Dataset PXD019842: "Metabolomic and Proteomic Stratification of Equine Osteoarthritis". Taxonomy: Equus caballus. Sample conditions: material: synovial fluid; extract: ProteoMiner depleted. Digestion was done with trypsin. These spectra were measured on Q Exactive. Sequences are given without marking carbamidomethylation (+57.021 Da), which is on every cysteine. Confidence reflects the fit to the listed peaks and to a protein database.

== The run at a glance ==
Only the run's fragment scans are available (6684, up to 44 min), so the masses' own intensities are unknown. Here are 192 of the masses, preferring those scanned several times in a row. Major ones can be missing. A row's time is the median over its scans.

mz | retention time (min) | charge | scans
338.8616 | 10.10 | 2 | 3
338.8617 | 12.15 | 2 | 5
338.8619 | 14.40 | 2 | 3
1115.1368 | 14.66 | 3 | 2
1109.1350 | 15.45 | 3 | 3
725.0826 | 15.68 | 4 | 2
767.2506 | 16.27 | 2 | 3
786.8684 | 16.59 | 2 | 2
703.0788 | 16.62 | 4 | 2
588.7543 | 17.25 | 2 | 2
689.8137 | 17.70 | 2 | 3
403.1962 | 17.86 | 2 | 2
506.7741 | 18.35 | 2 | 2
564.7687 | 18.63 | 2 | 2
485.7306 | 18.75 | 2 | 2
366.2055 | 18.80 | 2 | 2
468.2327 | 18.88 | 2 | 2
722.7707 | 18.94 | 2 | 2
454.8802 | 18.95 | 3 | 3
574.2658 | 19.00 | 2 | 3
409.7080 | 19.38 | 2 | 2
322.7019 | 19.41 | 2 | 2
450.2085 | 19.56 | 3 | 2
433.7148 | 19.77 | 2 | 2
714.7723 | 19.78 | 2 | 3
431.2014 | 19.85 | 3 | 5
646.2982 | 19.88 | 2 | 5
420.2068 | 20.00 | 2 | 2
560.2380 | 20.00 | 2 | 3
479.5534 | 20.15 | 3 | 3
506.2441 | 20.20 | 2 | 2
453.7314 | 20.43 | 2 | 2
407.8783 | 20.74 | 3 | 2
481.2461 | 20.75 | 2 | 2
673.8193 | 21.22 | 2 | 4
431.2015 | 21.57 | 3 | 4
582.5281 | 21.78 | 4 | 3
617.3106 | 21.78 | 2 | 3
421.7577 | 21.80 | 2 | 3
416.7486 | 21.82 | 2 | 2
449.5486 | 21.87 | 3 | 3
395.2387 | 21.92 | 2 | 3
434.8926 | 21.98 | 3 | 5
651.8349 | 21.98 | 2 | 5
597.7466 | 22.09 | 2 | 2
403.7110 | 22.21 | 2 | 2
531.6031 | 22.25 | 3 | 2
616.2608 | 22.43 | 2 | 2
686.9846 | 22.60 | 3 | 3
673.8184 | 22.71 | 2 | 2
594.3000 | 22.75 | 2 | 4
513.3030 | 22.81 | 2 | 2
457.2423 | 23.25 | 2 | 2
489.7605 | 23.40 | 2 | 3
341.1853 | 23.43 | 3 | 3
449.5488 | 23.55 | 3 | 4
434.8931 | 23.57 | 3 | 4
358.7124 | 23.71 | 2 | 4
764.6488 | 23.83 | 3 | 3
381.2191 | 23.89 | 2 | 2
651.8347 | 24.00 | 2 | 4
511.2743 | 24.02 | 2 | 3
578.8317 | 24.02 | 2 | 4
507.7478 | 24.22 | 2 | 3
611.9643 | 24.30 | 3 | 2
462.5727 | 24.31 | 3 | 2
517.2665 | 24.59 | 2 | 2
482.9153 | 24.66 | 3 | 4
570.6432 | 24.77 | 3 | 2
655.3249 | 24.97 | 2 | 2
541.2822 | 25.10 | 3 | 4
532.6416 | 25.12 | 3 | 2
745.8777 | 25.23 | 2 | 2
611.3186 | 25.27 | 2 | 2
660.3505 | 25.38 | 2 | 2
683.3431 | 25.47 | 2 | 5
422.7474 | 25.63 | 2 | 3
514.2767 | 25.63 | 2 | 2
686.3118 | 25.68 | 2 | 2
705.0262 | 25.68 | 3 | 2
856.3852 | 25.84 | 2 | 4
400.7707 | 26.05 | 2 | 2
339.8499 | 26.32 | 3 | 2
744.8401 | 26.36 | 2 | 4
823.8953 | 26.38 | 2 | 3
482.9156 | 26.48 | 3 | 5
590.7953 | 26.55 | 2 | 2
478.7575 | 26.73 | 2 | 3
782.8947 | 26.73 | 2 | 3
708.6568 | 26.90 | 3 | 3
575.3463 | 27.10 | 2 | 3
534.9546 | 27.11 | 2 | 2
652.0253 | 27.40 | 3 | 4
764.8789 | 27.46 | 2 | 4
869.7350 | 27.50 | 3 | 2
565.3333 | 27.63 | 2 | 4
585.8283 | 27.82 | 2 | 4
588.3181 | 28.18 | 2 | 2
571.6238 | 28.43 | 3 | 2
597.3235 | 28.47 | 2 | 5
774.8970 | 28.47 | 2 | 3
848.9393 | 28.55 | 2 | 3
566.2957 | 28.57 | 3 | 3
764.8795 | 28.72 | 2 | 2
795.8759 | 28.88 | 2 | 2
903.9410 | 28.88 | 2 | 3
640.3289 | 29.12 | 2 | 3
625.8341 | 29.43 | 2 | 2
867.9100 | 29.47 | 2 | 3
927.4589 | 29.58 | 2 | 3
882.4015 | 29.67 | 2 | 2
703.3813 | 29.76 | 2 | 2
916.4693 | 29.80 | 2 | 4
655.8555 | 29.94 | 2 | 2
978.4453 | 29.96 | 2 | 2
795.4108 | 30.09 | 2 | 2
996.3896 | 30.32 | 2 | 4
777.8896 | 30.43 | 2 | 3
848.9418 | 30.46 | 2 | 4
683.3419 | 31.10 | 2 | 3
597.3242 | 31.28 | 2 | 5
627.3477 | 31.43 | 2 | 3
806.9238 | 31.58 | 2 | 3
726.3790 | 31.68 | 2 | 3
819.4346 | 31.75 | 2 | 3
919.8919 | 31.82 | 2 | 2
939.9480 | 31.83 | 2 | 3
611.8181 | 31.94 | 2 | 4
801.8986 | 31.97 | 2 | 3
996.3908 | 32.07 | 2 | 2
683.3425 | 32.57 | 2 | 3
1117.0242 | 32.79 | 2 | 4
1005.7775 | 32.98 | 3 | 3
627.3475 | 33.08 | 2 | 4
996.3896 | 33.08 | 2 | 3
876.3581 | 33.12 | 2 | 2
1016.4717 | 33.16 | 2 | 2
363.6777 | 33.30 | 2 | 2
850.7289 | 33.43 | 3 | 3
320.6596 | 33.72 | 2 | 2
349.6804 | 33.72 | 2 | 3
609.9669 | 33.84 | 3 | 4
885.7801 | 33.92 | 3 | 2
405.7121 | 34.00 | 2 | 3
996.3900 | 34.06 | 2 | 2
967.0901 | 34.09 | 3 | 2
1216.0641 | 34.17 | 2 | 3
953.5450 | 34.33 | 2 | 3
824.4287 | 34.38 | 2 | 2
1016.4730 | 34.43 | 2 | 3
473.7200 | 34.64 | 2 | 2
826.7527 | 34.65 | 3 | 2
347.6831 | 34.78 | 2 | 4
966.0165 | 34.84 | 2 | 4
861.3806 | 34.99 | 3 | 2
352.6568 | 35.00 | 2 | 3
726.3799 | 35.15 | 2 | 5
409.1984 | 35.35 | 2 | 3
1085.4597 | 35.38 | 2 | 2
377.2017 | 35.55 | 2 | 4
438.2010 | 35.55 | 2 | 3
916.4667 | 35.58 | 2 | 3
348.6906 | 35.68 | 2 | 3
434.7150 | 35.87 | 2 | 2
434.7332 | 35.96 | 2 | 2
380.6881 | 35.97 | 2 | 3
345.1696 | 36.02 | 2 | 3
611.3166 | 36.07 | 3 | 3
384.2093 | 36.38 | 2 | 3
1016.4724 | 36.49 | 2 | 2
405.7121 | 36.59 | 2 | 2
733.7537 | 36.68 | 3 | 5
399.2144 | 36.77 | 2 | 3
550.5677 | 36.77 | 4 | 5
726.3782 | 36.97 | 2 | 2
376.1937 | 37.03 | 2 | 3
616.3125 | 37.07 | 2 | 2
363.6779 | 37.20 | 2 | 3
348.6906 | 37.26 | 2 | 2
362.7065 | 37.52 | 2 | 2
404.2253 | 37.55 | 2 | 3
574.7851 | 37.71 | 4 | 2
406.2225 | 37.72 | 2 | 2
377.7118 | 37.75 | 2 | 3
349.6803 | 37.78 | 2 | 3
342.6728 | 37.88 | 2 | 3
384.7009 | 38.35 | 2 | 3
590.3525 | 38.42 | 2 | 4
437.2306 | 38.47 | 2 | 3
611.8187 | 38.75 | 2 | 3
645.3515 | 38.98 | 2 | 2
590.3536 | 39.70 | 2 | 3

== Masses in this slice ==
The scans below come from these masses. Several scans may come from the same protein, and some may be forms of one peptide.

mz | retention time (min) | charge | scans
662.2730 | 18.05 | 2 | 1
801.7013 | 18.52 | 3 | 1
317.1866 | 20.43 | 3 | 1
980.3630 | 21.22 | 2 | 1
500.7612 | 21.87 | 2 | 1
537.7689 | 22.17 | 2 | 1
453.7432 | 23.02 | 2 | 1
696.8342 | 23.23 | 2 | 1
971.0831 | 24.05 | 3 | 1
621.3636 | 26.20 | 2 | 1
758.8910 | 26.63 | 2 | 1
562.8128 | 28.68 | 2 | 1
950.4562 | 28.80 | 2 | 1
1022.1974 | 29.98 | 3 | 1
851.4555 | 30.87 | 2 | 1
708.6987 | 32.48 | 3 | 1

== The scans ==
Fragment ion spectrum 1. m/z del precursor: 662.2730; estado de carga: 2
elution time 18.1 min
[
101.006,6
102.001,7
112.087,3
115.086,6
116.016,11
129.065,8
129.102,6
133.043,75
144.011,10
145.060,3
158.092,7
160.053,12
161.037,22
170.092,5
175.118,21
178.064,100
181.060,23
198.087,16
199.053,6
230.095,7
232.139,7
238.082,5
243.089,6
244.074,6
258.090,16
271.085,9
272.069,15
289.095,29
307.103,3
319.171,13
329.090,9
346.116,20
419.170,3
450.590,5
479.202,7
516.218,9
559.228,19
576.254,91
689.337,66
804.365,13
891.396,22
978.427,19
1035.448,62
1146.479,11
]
Assignments: 175.118 y1, 232.139 y2, 319.171 y3, 479.202 y4, 576.254 y5, 689.337 y6, 804.365 y7, 891.396 y8, 978.427 y9, 1035.448 y10, 289.095 b2, 346.116 b3, 158.092 y1-NH3, 559.228 y5-NH3, 1146.479 y11-NH3, 271.085 b2-H2O, 272.069 b2-NH3, 329.090 b3-NH3, 133.043 a1, 145.060 int. GS, 230.095 int. PC-CO, 258.090 int. PC, 112.087 imm. R-NH3
Candidates, best first:
1. CQGSSDLPCSGR (99%)
From: Integrin beta-like protein 1 (ITGBL1, A0A9L0SZM1)

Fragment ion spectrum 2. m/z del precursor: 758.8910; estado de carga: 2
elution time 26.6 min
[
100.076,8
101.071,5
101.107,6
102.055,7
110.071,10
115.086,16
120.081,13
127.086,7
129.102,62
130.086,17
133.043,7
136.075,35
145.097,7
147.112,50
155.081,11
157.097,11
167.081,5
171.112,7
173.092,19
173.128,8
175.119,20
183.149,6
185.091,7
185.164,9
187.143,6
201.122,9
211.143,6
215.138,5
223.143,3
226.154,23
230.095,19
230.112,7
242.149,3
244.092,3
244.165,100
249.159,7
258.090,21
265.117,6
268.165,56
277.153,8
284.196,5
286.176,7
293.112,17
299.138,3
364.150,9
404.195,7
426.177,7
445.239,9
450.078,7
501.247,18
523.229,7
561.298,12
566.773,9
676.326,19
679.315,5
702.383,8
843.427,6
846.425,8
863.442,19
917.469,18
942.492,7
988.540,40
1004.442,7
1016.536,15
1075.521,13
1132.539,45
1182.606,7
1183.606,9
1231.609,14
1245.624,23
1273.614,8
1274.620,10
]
Assignments: 147.112 y1, 244.165 y2, 404.195 y3, 501.247 y4, 1075.521 y10, 1132.539 y11, 566.773 y11++, 1231.609 y12, 173.092 b2, 286.176 b3, 676.326 b7, 917.469 b10, 1016.536 b11, 1273.614 b13, 129.102 y1-H2O, 130.086 y1-NH3, 226.154 y2-H2O, 155.081 b2-H2O, 268.165 b3-H2O, 145.097 a2, 988.540 a11, 1245.624 a13, 157.097 int. VG, 171.112 int. LG, 187.143 int. TL-CO, 215.138 int. TL, 230.095 int. PC-CO, 242.149 int. ALG, 258.090 int. PC, 101.107 imm. K, 133.043 imm. C(cam), 1274.620 b13 M+1
Candidates, best first:
1. ATLVGPDALGVPCPK + a sodium ion in place of a proton (+21.982 Da) (site open) (90%)
From: Procollagen C-endopeptidase enhancer (PCOLCE, F6WZ69)

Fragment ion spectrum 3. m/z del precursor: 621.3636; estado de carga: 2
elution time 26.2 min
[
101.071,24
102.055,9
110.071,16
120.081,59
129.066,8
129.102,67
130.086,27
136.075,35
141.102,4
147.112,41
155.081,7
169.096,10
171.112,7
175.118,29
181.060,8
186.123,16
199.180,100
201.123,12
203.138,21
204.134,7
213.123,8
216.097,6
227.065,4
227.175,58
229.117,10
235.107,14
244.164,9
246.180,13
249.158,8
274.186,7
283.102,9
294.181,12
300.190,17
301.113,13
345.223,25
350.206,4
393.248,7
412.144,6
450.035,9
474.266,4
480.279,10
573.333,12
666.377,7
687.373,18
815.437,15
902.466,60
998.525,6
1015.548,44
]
Assignments: 175.118 y1, 345.223 y3, 474.266 y4, 573.333 y5, 687.373 y6, 815.437 y7, 902.466 y8, 1015.548 y9, 227.175 b2, 998.525 y9-NH3, 199.180 a2, 171.112 int. GI, 201.123 int. LS, 216.097 int. SQ, 229.117 int. VE, 101.071 imm. Q, 102.055 imm. E
Candidates, best first:
1. LLLSQNVEGIR (99%)
From: Protein NDNF (NDNF, A0A9L0TCX8)

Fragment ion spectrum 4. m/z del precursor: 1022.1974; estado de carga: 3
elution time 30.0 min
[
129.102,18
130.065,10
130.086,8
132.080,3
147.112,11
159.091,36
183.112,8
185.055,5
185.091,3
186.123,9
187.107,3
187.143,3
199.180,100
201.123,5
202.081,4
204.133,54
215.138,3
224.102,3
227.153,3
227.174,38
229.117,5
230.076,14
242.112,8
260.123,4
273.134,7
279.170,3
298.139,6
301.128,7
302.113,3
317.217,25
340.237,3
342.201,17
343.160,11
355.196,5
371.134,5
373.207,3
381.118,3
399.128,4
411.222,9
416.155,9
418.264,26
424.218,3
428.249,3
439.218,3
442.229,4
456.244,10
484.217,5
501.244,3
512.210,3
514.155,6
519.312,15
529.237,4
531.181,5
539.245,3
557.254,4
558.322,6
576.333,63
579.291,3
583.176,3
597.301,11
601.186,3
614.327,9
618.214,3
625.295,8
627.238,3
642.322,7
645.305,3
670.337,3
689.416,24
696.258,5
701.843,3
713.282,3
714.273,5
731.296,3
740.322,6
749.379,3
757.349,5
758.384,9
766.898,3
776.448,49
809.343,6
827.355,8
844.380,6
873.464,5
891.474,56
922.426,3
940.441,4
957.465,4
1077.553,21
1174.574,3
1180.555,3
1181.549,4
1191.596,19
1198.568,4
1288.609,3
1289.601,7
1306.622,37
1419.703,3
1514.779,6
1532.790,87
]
Assignments: no ion series assigned
Candidates, best first: none found

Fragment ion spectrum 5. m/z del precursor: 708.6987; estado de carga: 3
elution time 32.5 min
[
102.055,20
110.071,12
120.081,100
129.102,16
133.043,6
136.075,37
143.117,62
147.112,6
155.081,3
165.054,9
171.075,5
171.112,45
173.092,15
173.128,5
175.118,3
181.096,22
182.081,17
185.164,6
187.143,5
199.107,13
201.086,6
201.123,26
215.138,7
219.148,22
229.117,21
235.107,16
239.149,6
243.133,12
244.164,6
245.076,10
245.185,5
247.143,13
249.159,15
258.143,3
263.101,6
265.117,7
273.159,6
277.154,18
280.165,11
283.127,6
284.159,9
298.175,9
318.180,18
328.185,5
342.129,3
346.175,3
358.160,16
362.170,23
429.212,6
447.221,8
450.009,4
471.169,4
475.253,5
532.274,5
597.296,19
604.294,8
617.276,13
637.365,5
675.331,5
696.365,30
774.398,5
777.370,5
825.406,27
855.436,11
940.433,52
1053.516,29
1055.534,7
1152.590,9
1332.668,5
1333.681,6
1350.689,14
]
Assignments: 182.081 y1, 283.127 y2, 597.296 y5, 696.365 y6, 825.406 y7, 940.433 y8, 1053.516 y9, 1152.590 y10, 1350.689 y12, 171.112 b2, 318.180 b3, 532.274 b5, 774.398 b7, 265.117 y2-H2O, 1332.668 y12-H2O, 143.117 a2, 173.128 int. TV-CO, 181.096 int. PT-H2O, 199.107 int. PT, 201.123 int. TV, 215.138 int. LE-CO, 219.148 int. VF-CO, 229.117 int. DL, 243.133 int. LE, 245.076 int. DE, 247.143 int. VF, 280.165 int. PTV-H2O, 298.175 int. PTV, 328.185 int. VDL, 358.160 int. DLE, 362.170 int. FVD, 475.253 int. FVDL, 102.055 imm. E, 120.081 imm. F, 136.075 imm. Y, 1333.681 y12-H2O M+1
Candidates, best first:
1. AVFVDLEPTVIDEVRTGTY (99%)
From: Tubulin alpha chain (TUBA1A, F6ZSB4)

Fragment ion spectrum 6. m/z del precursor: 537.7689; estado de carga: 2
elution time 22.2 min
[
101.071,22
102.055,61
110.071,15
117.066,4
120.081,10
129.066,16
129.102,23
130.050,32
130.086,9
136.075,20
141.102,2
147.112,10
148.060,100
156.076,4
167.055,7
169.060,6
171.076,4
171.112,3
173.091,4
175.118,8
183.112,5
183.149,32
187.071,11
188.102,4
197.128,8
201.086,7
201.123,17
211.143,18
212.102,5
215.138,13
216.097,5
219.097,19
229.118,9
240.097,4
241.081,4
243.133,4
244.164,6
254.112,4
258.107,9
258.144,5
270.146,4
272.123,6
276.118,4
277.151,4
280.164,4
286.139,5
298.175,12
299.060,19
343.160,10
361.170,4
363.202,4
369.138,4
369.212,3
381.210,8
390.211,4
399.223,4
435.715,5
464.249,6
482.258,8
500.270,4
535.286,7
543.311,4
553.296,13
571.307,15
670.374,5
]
Assignments: 148.060 y1, 219.097 y2, 276.118 y3, 211.143 b2, 298.175 b3, 399.223 b4, 500.270 b5, 571.307 b6, 670.374 b7, 130.050 y1-H2O, 201.086 y2-H2O, 258.107 y3-H2O, 280.164 b3-H2O, 381.210 b4-H2O, 482.258 b5-H2O, 553.296 b6-H2O, 183.149 a2, 543.311 a6, 101.071 int. GA-CO, 129.066 int. GA, 169.060 int. EG-H2O, 171.112 int. AV, 173.091 int. TA, 183.112 int. IS-H2O, 187.071 int. EG, 201.123 int. IS, 229.118 int. VE, 286.139 int. VEG, 361.170 int. STTA, 102.055 imm. E
Candidates, best first:
1. PISTTAVEGAE (99%)
From: 26S proteasome non-ATPase regulatory subunit 5 (PSMD5, F7BBH3)

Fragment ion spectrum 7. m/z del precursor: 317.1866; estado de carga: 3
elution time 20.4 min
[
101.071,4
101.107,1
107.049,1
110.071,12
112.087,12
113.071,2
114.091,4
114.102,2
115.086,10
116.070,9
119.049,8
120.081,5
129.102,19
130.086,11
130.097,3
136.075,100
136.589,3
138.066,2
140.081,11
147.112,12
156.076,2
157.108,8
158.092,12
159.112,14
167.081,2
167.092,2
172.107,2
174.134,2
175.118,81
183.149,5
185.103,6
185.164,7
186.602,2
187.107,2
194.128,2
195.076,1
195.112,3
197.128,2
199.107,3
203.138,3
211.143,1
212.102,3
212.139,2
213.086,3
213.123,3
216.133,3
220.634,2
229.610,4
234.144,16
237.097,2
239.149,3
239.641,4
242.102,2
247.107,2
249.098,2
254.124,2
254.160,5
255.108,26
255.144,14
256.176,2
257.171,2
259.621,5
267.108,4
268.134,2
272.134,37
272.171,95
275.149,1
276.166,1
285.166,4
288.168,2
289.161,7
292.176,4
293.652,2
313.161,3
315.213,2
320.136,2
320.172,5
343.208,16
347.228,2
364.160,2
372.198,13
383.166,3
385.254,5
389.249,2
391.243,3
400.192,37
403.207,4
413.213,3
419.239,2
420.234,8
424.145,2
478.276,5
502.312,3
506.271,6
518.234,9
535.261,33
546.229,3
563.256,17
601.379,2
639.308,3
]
Assignments: 147.112 y1, 234.144 y2, 347.228 y3, 187.107 b2, 343.208 b3, 172.107 b3++, 506.271 b4, 129.102 y1-H2O, 130.086 y1-NH3, 216.133 y2-H2O, 293.652 b5-NH3++, 159.112 a2, 315.213 a3, 478.276 a4, 419.239 int. VRY, 101.107 imm. K, 112.087 imm. R-NH3, 136.075 imm. Y
Candidates, best first:
1. SVRYPISK (98%)
From: Aggrecan core protein (ACAN, F7C3C6)

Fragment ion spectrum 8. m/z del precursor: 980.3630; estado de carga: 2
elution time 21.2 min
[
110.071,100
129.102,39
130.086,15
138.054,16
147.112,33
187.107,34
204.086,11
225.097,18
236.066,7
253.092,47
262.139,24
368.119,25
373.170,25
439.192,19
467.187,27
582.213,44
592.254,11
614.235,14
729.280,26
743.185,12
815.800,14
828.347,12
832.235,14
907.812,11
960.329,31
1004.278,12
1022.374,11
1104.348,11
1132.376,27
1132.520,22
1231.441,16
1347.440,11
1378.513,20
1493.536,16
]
Assignments: 147.112 y1, 262.139 y2, 614.235 y5, 960.329 y8, 1132.376 y10, 1231.441 y11, 1378.513 y12, 1493.536 y13, 815.800 y14++, 467.187 b4, 582.213 b5, 729.280 b6, 828.347 b7, 129.102 y1-H2O, 130.086 y1-NH3, 373.170 y3-NH3, 187.107 a2, 439.192 a4, 225.097 int. DH-CO, 253.092 int. DH, 368.119 int. DHD, 110.071 imm. H
Candidates, best first:
1. DVDHDFVGDACDSDQDK and a sodium ion in place of a proton (+21.982 Da), position not fixed by the fragments (90%)
From: Cartilage oligomeric matrix protein (COMP, F6U3D3)

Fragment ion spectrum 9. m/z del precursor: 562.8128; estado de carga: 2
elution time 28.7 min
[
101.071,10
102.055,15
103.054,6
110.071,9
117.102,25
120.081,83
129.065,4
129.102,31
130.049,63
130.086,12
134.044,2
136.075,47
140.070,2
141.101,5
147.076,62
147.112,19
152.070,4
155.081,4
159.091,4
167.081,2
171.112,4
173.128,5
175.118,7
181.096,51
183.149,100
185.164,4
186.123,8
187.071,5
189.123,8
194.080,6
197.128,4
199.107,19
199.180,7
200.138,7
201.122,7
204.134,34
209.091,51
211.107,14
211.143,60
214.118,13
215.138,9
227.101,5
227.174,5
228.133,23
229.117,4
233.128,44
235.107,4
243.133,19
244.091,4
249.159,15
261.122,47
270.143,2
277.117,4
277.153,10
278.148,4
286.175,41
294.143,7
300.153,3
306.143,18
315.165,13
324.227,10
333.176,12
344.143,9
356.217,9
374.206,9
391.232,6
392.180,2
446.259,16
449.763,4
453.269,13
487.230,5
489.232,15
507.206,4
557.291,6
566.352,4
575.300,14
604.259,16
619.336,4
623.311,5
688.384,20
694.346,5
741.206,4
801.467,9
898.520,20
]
Assignments: 147.112 y1, 204.134 y2, 333.176 y3, 446.259 y4, 575.300 y5, 688.384 y6, 801.467 y7, 898.520 y8, 449.763 y8++, 227.101 b2, 129.102 y1-H2O, 130.086 y1-NH3, 186.123 y2-H2O, 315.165 y3-H2O, 557.291 y5-H2O, 209.091 b2-H2O, 306.143 b3-H2O, 102.055 a1, 199.107 a2, 300.153 int. LEG, 324.227 int. PLL, 356.217 int. LLE, 453.269 int. PLLE, 566.352 int. PLLEL
Candidates, best first:
1. EPPLLELEGK (99%)
From: Adenylyl cyclase-associated protein (A0A9L0R5P4)

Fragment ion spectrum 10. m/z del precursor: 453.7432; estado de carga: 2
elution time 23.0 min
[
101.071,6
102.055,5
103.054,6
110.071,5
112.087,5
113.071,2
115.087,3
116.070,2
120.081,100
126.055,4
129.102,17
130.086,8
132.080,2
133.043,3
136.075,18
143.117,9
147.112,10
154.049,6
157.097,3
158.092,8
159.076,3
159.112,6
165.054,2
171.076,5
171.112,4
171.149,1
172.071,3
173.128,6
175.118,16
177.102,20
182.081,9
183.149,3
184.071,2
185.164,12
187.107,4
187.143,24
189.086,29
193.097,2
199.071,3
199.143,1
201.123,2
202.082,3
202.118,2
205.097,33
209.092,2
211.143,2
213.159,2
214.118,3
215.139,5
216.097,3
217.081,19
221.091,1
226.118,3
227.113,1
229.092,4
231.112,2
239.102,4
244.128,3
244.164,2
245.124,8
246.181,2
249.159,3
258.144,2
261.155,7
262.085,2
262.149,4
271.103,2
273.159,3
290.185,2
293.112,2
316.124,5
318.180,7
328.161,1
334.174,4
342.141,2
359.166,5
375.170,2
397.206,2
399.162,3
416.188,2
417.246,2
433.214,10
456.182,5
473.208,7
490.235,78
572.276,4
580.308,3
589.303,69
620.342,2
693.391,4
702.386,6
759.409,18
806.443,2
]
Assignments: 175.118 y1, 262.149 y2, 433.214 y4, 490.235 y5, 589.303 y6, 702.386 y7, 759.409 y8, 205.097 b2, 318.180 b3, 417.246 b4, 158.092 y1-NH3, 245.124 y2-NH3, 359.166 y3-NH3, 416.188 y4-NH3, 473.208 y5-NH3, 572.276 y6-NH3, 177.102 a2, 290.185 a3, 129.102 int. VG-CO, 143.117 int. GI-CO, 157.097 int. VG, 171.112 int. GI, 172.071 int. GN, 184.071 int. NS-H2O, 185.164 int. IV-CO, 202.082 int. NS, 213.159 int. IV, 214.118 int. VGG, 229.092 int. GGN, 316.124 int. GGNS, 328.161 int. VGGN, 112.087 imm. R-NH3, 120.081 imm. F
Candidates, best first:
1. FGIVGGNSR (99%)
From: Fibulin-7 (FBLN7, F6WD07)

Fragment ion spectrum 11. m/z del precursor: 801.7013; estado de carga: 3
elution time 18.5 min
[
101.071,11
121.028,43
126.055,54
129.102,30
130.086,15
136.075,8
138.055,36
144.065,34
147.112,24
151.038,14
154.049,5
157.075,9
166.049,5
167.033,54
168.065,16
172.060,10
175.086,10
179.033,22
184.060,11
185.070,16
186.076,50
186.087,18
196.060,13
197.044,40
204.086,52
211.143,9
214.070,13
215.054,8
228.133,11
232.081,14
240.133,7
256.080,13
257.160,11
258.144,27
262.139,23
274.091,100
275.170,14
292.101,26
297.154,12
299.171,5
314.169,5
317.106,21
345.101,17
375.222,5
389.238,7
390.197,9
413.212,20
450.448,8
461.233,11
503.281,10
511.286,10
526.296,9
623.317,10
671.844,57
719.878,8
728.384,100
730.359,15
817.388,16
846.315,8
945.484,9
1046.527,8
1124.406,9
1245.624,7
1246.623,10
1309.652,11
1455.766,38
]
Assignments: 147.112 y1, 262.139 y2, 375.222 y3, 730.359 y6, 817.388 y7, 945.484 y8, 1046.527 y9, 1245.624 y11, 623.317 y11++, 671.844 y12++, 211.143 b2, 511.286 b5, 1309.652 b12, 129.102 y1-H2O, 130.086 y1-NH3, 138.055 ox HexNAc fragment, 144.065 ox HexNAc fragment, 168.065 ox HexNAc-2H2O, 186.076 ox HexNAc-H2O, 204.086 ox HexNAc, 274.091 ox NeuAc-H2O, 292.101 ox NeuAc, 728.384 Y0++, 1455.766 Y0, 297.154 int. PAQ, 526.296 int. PAQTK, 101.071 imm. Q, 1246.623 y11 M+1
Candidates, best first:
1. IPAQTKSPEEIDK + O-linked sugar of composition HexNAc1Hex1NeuAc2 (+947.323 Da) (site open) (90%)
From: Syndecan (SDC2, A0A9L0SMB2)

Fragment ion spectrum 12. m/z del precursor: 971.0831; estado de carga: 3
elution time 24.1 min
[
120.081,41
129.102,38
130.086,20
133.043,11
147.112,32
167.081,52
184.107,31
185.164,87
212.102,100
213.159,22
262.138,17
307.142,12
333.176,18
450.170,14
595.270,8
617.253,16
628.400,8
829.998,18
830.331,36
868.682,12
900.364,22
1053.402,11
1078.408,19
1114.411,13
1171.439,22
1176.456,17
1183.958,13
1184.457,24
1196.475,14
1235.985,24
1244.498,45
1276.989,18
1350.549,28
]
Assignments: 147.112 y1, 262.138 y2, 333.176 y3, 617.253 y5, 1176.456 y10, 1244.498 y23++, 900.364 y25+++, 213.159 b2, 129.102 y1-H2O, 130.086 y1-NH3, 1235.985 y23-NH3++, 185.164 a2, 120.081 imm. F, 133.043 imm. C(cam)
Candidates, best first:
1. LVPNPGQEDADRDGVGDVCQGDFDADK, carrying a sodium ion in place of a proton (+21.982 Da) at an undetermined site (40%)
From: Cartilage oligomeric matrix protein (COMP, F6U3D3), if the peptide is right

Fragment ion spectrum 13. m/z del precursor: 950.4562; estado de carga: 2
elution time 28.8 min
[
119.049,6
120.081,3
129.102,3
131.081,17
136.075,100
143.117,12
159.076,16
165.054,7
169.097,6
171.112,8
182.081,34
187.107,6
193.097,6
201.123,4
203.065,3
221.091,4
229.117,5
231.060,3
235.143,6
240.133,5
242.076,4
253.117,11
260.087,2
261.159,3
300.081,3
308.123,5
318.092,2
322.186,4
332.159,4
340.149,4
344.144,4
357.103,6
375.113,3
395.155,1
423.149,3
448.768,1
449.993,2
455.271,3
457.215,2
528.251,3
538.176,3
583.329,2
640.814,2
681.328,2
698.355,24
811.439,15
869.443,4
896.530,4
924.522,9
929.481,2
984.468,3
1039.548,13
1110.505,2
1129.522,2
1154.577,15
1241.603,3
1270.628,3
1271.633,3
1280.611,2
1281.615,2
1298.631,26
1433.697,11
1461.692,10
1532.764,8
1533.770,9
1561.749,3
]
Assignments: 182.081 y1, 253.117 y2, 340.149 y3, 171.112 b2, 455.271 b5, 583.329 b6, 698.355 b7, 811.439 b8, 924.522 b9, 1039.548 b10, 1154.577 b11, 1241.603 b12, 1298.631 b13, 1461.692 b14, 681.328 b7-NH3, 1280.611 b13-H2O, 640.814 b13-H2O++, 143.117 a2, 896.530 a9, 1270.628 a13, 1433.697 a14, 131.081 int. SA-CO, 159.076 int. SA, 169.097 int. VS-H2O, 187.107 int. VS, 193.097 int. GY-CO, 201.123 int. DI-CO, 203.065 int. DS, 221.091 int. GY, 229.117 int. DI, 231.060 int. DD, 242.076 int. DSG-H2O, 260.087 int. DSG, 300.081 int. DDS-H2O, 308.123 int. SGY, 318.092 int. DDS, 344.144 int. LDD, 375.113 int. DDSG, 423.149 int. DSGY, 457.215 int. GRQD, 136.075 imm. Y, 1271.633 a13 M+1, 1281.615 b13-H2O M+1
Candidates, best first:
1. GIAGRQDILDDSGYVSAY (99%)
From: Tubulin polymerization-promoting protein family member 3 (TPPP3, A0A9L0T629)

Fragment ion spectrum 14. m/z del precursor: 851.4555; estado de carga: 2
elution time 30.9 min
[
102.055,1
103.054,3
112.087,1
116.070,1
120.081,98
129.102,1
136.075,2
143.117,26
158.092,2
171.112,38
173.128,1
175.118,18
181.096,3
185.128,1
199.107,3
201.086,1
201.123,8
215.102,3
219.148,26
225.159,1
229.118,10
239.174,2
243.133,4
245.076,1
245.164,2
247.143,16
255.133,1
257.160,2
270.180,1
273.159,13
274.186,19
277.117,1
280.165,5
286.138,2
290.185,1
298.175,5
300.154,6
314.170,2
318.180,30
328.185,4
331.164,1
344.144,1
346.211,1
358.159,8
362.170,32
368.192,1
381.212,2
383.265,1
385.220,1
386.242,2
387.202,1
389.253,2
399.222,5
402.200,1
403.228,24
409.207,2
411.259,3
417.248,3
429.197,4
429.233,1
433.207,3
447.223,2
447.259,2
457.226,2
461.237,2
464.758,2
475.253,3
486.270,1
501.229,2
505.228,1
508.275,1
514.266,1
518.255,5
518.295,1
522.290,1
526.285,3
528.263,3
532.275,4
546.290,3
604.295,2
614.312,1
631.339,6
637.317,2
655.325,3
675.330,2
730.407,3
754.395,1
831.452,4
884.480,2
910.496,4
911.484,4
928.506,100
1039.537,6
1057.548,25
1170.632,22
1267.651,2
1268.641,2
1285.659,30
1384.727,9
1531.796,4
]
Compared with scan 5, this peptide measures about 422.18 Da lighter. Recurring here: that scan's b2, b3 and b5. Shifted by that mass: that scan's y5 to 175.118 (y1 here), y6 to 274.186 (y2 here), y7 to 403.228 (y3 here), y8 to 518.255 (y4 here), y9 to 631.339 (y5 here).
Assignments: 175.118 y1, 274.186 y2, 403.228 y3, 518.255 y4, 631.339 y5, 730.407 y6, 831.452 y7, 928.506 y8, 464.758 y8++, 1057.548 y9, 1170.632 y10, 1285.659 y11, 1384.727 y12, 1531.796 y13, 171.112 b2, 318.180 b3, 417.248 b4, 532.275 b5, 158.092 y1-NH3, 257.160 y2-NH3, 385.220 y3-H2O, 501.229 y4-NH3, 614.312 y5-NH3, 910.496 y8-H2O, 911.484 y8-NH3, 1039.537 y9-H2O, 1267.651 y11-H2O, 1268.641 y11-NH3, 514.266 b5-H2O, 143.117 a2, 290.185 a3, 389.253 a4, 173.128 int. TV-CO, 181.096 int. PT-H2O, 199.107 int. PT, 201.123 int. TV, 215.102 int. VD, 219.148 int. VF-CO, 229.118 int. DL, 243.133 int. LE, 245.076 int. DE, 247.143 int. VF, 280.165 int. PTV-H2O, 298.175 int. PTV, 328.185 int. VDL, 344.144 int. DEV, 346.211 int. VFV, 358.159 int. DLE, 362.170 int. FVD, 411.259 int. PTVI, 429.233 int. TVID, 457.226 int. VDLE, 461.237 int. VFVD, 475.253 int. FVDL, 526.285 int. PTVID, 655.325 int. PTVIDE, 102.055 imm. E, 112.087 imm. R-NH3, 120.081 imm. F
Candidates, best first:
1. AVFVDLEPTVIDEVR (99%)
From: Tubulin alpha chain (TUBA1A, F6ZSB4)

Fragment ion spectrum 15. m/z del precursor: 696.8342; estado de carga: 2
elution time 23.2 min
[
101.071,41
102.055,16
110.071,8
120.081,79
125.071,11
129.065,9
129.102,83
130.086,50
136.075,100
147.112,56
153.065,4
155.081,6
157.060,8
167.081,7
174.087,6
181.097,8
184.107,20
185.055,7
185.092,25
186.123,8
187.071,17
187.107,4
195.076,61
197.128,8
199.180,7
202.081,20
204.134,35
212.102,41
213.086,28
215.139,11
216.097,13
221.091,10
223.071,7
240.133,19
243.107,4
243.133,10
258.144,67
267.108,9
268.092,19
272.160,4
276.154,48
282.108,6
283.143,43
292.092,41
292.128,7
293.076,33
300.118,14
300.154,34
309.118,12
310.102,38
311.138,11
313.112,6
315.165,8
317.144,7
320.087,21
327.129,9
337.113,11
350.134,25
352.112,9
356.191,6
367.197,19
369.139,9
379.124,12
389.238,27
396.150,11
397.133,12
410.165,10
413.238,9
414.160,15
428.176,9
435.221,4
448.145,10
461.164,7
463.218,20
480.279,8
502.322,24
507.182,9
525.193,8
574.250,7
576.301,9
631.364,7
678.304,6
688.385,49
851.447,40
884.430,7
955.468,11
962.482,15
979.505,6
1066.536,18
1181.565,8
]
Assignments: 147.112 y1, 276.154 y2, 389.238 y3, 502.322 y4, 631.364 y5, 688.385 y6, 851.447 y7, 979.505 y8, 1066.536 y9, 1181.565 y10, 212.102 b2, 327.129 b3, 414.160 b4, 129.102 y1-H2O, 130.086 y1-NH3, 258.144 y2-H2O, 962.482 y8-NH3, 195.076 b2-NH3, 309.118 b3-H2O, 310.102 b3-NH3, 396.150 b4-H2O, 397.133 b4-NH3, 525.193 b5-NH3, 184.107 a2, 185.092 int. PD-CO, 187.071 int. GE, 213.086 int. PD, 215.139 int. EL-CO, 216.097 int. SQ, 221.091 int. YG, 243.133 int. EL, 282.108 int. PDS-H2O, 292.128 int. QY, 300.118 int. PDS, 300.154 int. GEL, 350.134 int. YGE, 413.238 int. GELI, 428.176 int. PDSQ, 463.218 int. YGEL, 101.071 imm. Q, 102.055 imm. E, 136.075 imm. Y
Candidates, best first:
1. NPDSQYGELIEK (99%)
From: UMP-CMP kinase (CMPK1, A0A9L0RTE5)

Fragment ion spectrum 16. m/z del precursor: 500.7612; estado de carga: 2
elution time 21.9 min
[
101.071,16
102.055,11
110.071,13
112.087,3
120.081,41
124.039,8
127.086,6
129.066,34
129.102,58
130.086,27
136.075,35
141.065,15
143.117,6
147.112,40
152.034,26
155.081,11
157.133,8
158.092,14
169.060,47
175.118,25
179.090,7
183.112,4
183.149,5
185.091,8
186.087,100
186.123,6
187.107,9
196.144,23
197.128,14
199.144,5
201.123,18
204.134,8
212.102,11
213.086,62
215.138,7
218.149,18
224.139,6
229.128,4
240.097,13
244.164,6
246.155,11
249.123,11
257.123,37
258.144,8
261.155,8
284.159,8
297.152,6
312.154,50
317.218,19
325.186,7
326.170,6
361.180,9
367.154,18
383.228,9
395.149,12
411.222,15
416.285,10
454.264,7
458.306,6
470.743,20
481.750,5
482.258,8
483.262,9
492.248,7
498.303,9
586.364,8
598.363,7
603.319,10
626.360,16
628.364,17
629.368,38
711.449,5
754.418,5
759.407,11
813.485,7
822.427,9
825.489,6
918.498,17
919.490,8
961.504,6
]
Assignments: no ion series assigned
Candidates, best first: not identified

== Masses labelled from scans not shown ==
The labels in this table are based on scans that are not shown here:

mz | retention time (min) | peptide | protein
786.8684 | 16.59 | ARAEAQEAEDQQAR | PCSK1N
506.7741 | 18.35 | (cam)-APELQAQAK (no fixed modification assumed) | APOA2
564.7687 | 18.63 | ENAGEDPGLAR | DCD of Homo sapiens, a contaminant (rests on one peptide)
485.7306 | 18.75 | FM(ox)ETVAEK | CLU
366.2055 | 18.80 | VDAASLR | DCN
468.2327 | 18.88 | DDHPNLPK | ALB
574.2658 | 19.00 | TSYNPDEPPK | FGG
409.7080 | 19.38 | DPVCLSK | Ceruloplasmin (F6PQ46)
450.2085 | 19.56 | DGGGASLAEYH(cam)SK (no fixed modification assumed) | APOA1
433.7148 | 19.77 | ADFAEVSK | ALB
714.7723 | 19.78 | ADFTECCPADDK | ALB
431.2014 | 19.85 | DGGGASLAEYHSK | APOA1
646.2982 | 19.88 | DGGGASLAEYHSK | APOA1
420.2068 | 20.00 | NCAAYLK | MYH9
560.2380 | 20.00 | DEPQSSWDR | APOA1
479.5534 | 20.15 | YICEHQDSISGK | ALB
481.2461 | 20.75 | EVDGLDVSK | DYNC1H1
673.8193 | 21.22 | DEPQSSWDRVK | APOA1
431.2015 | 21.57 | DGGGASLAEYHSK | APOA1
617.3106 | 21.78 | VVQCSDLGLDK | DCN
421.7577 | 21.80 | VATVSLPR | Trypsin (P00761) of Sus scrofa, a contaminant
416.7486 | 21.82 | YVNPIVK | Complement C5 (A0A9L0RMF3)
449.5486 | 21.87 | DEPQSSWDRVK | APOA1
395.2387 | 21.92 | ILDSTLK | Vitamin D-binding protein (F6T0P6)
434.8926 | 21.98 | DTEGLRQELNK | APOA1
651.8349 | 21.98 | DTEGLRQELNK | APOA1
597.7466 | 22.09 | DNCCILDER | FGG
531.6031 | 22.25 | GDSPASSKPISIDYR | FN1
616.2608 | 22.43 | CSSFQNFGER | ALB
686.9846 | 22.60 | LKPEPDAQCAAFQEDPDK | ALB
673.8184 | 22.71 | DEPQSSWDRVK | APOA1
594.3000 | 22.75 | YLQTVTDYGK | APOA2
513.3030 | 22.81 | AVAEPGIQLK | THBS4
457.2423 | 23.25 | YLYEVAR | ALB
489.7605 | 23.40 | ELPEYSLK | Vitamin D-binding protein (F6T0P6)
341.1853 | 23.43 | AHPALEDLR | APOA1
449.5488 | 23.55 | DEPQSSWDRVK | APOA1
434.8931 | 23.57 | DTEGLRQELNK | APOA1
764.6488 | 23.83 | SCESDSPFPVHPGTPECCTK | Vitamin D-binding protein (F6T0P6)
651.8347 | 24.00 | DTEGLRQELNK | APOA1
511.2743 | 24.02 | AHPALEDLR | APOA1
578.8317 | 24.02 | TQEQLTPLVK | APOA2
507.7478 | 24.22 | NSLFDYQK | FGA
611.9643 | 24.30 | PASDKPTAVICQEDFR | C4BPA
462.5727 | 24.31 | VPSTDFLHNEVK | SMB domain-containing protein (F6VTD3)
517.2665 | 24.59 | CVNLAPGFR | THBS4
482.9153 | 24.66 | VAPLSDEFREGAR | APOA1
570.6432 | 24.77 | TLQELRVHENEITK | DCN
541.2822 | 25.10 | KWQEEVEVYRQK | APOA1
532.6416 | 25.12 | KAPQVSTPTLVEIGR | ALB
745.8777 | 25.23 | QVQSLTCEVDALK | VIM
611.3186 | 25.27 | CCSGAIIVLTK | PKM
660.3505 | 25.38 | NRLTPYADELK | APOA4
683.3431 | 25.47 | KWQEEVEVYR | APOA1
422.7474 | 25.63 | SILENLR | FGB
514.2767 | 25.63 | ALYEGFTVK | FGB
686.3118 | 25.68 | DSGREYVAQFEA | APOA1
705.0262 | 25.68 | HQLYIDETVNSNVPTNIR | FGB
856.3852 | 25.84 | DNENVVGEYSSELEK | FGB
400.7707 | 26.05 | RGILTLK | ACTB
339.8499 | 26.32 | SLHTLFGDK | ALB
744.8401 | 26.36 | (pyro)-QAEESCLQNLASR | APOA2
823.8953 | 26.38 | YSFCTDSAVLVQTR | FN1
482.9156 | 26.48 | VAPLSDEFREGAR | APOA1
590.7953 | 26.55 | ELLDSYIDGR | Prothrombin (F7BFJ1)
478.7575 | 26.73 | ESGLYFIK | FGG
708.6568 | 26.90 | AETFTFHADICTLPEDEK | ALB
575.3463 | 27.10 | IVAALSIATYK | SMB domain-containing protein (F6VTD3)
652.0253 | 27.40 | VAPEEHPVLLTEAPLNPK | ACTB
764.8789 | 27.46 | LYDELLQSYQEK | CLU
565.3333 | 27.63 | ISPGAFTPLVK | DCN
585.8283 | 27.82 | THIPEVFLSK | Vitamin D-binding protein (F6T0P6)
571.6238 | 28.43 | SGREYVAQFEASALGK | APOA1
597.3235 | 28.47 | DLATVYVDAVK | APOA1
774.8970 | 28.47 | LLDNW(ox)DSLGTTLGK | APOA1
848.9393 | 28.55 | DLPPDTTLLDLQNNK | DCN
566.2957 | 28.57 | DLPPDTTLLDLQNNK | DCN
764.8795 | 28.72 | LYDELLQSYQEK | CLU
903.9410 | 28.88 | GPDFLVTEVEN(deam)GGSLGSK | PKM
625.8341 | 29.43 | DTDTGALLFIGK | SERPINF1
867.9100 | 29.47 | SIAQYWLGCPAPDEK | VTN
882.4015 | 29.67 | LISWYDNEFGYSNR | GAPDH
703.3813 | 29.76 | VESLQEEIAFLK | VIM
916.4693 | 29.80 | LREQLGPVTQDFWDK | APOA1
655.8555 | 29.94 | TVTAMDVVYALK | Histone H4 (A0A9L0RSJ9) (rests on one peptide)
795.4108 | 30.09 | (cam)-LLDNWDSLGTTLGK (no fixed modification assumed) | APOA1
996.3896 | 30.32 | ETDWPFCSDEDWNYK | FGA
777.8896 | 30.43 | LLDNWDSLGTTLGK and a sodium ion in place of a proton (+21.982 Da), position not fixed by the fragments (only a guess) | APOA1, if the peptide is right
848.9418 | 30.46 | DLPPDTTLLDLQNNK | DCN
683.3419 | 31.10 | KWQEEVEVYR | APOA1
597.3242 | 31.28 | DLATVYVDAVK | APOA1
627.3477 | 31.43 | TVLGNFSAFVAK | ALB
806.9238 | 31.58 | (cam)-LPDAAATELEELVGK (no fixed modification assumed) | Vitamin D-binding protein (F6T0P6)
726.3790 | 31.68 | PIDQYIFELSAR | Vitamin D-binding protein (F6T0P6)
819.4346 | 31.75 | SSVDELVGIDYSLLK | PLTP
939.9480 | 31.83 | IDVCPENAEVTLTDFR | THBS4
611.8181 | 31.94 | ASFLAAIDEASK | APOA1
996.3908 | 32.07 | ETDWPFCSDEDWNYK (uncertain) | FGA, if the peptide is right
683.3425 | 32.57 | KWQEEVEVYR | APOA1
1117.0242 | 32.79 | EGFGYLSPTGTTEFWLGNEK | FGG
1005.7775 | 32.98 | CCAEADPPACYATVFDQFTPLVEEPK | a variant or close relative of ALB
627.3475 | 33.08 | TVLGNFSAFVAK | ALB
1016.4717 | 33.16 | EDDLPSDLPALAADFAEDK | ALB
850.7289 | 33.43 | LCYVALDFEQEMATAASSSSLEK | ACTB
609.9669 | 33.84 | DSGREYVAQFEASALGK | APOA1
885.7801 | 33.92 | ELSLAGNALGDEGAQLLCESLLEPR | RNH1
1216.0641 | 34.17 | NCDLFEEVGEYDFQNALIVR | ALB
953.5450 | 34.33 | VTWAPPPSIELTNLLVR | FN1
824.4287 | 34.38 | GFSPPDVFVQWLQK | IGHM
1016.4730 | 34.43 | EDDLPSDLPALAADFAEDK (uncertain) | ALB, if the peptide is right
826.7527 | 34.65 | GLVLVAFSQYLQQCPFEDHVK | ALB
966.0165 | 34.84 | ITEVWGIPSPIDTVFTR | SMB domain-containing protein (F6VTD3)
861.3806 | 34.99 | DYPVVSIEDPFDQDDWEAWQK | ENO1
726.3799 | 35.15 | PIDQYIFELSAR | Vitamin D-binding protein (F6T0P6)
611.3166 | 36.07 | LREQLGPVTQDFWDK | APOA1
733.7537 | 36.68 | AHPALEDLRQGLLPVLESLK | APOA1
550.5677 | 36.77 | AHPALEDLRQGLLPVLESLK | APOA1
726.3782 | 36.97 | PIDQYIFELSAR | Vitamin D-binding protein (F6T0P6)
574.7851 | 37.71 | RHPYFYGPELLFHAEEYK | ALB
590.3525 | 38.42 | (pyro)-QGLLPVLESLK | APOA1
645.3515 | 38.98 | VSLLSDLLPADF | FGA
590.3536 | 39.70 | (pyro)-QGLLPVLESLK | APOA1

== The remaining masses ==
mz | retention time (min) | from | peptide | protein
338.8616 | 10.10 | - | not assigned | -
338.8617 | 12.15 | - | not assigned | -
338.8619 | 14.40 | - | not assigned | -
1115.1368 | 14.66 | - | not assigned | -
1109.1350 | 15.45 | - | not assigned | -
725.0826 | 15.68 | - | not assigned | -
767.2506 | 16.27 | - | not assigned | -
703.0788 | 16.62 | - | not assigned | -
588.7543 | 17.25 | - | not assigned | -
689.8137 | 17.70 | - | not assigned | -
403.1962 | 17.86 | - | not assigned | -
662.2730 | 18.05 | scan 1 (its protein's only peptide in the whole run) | CQGSSDLPCSGR | ITGBL1 (rests on one peptide)
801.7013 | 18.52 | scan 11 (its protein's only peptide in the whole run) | IPAQTKSPEEIDK and O-linked sugar of composition HexNAc1Hex1NeuAc2 (+947.323 Da), position not fixed by the fragments | SDC2 (rests on one peptide)
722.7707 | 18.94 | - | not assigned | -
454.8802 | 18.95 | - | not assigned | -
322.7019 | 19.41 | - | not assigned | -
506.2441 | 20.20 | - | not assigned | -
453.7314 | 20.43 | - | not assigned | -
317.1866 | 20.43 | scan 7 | SVRYPISK | ACAN
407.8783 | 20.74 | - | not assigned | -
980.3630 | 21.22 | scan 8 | DVDHDFVGDACDSDQDK and a sodium ion in place of a proton (+21.982 Da), position not fixed by the fragments | COMP
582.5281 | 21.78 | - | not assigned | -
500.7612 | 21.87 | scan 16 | not assigned | -
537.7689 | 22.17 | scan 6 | PISTTAVEGAE | PSMD5
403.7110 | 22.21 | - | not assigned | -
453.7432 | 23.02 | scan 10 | FGIVGGNSR | FBLN7
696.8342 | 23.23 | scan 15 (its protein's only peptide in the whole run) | NPDSQYGELIEK | CMPK1 (rests on one peptide)
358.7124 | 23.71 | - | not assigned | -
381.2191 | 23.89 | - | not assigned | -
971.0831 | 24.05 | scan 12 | LVPNPGQEDADRDGVGDVCQGDFDADK, carrying a sodium ion in place of a proton (+21.982 Da) at an undetermined site (only a guess) | COMP, if the peptide is right
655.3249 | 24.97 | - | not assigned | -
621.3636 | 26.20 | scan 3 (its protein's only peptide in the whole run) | LLLSQNVEGIR | NDNF (rests on one peptide)
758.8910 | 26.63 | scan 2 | ATLVGPDALGVPCPK + a sodium ion in place of a proton (+21.982 Da) (site open) | PCOLCE
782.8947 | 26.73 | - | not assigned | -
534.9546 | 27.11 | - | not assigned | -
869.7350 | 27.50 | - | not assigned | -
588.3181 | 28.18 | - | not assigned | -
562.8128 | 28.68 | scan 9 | EPPLLELEGK | Adenylyl cyclase-associated protein (A0A9L0R5P4)
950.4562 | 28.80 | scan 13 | GIAGRQDILDDSGYVSAY | TPPP3
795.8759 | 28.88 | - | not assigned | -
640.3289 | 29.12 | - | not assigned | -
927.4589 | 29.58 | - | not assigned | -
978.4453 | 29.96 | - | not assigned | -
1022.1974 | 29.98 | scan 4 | not assigned | -
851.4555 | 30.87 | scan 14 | AVFVDLEPTVIDEVR | TUBA1A
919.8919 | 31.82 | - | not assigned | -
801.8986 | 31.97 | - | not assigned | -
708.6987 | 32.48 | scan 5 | AVFVDLEPTVIDEVRTGTY | TUBA1A
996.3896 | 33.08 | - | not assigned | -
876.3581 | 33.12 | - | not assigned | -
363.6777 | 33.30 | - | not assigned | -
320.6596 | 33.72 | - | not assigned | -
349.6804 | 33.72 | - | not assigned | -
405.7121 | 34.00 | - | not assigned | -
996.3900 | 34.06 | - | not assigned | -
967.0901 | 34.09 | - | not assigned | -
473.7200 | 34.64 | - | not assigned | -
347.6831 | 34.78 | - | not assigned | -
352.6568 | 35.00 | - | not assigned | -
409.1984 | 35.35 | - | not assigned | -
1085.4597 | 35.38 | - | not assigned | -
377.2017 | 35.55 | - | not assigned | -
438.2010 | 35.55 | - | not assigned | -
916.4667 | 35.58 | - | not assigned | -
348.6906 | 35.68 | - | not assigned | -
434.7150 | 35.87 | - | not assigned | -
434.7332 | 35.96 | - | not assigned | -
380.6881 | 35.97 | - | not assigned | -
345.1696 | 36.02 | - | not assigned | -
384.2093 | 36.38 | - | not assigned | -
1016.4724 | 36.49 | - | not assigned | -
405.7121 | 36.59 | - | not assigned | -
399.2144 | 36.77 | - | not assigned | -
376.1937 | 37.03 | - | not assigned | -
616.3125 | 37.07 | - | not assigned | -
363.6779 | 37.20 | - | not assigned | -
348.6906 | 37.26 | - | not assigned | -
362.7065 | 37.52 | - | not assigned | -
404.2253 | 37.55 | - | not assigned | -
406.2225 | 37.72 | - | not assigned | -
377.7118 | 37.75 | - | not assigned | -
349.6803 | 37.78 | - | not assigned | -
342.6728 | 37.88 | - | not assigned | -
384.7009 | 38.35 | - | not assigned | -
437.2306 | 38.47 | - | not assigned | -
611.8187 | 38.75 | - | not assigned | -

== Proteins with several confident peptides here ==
- Scans 5 and 14: 2 peptides of Tubulin alpha chain (TUBA1A, F6ZSB4). These scans cover residues 65-83 of its 452 residues.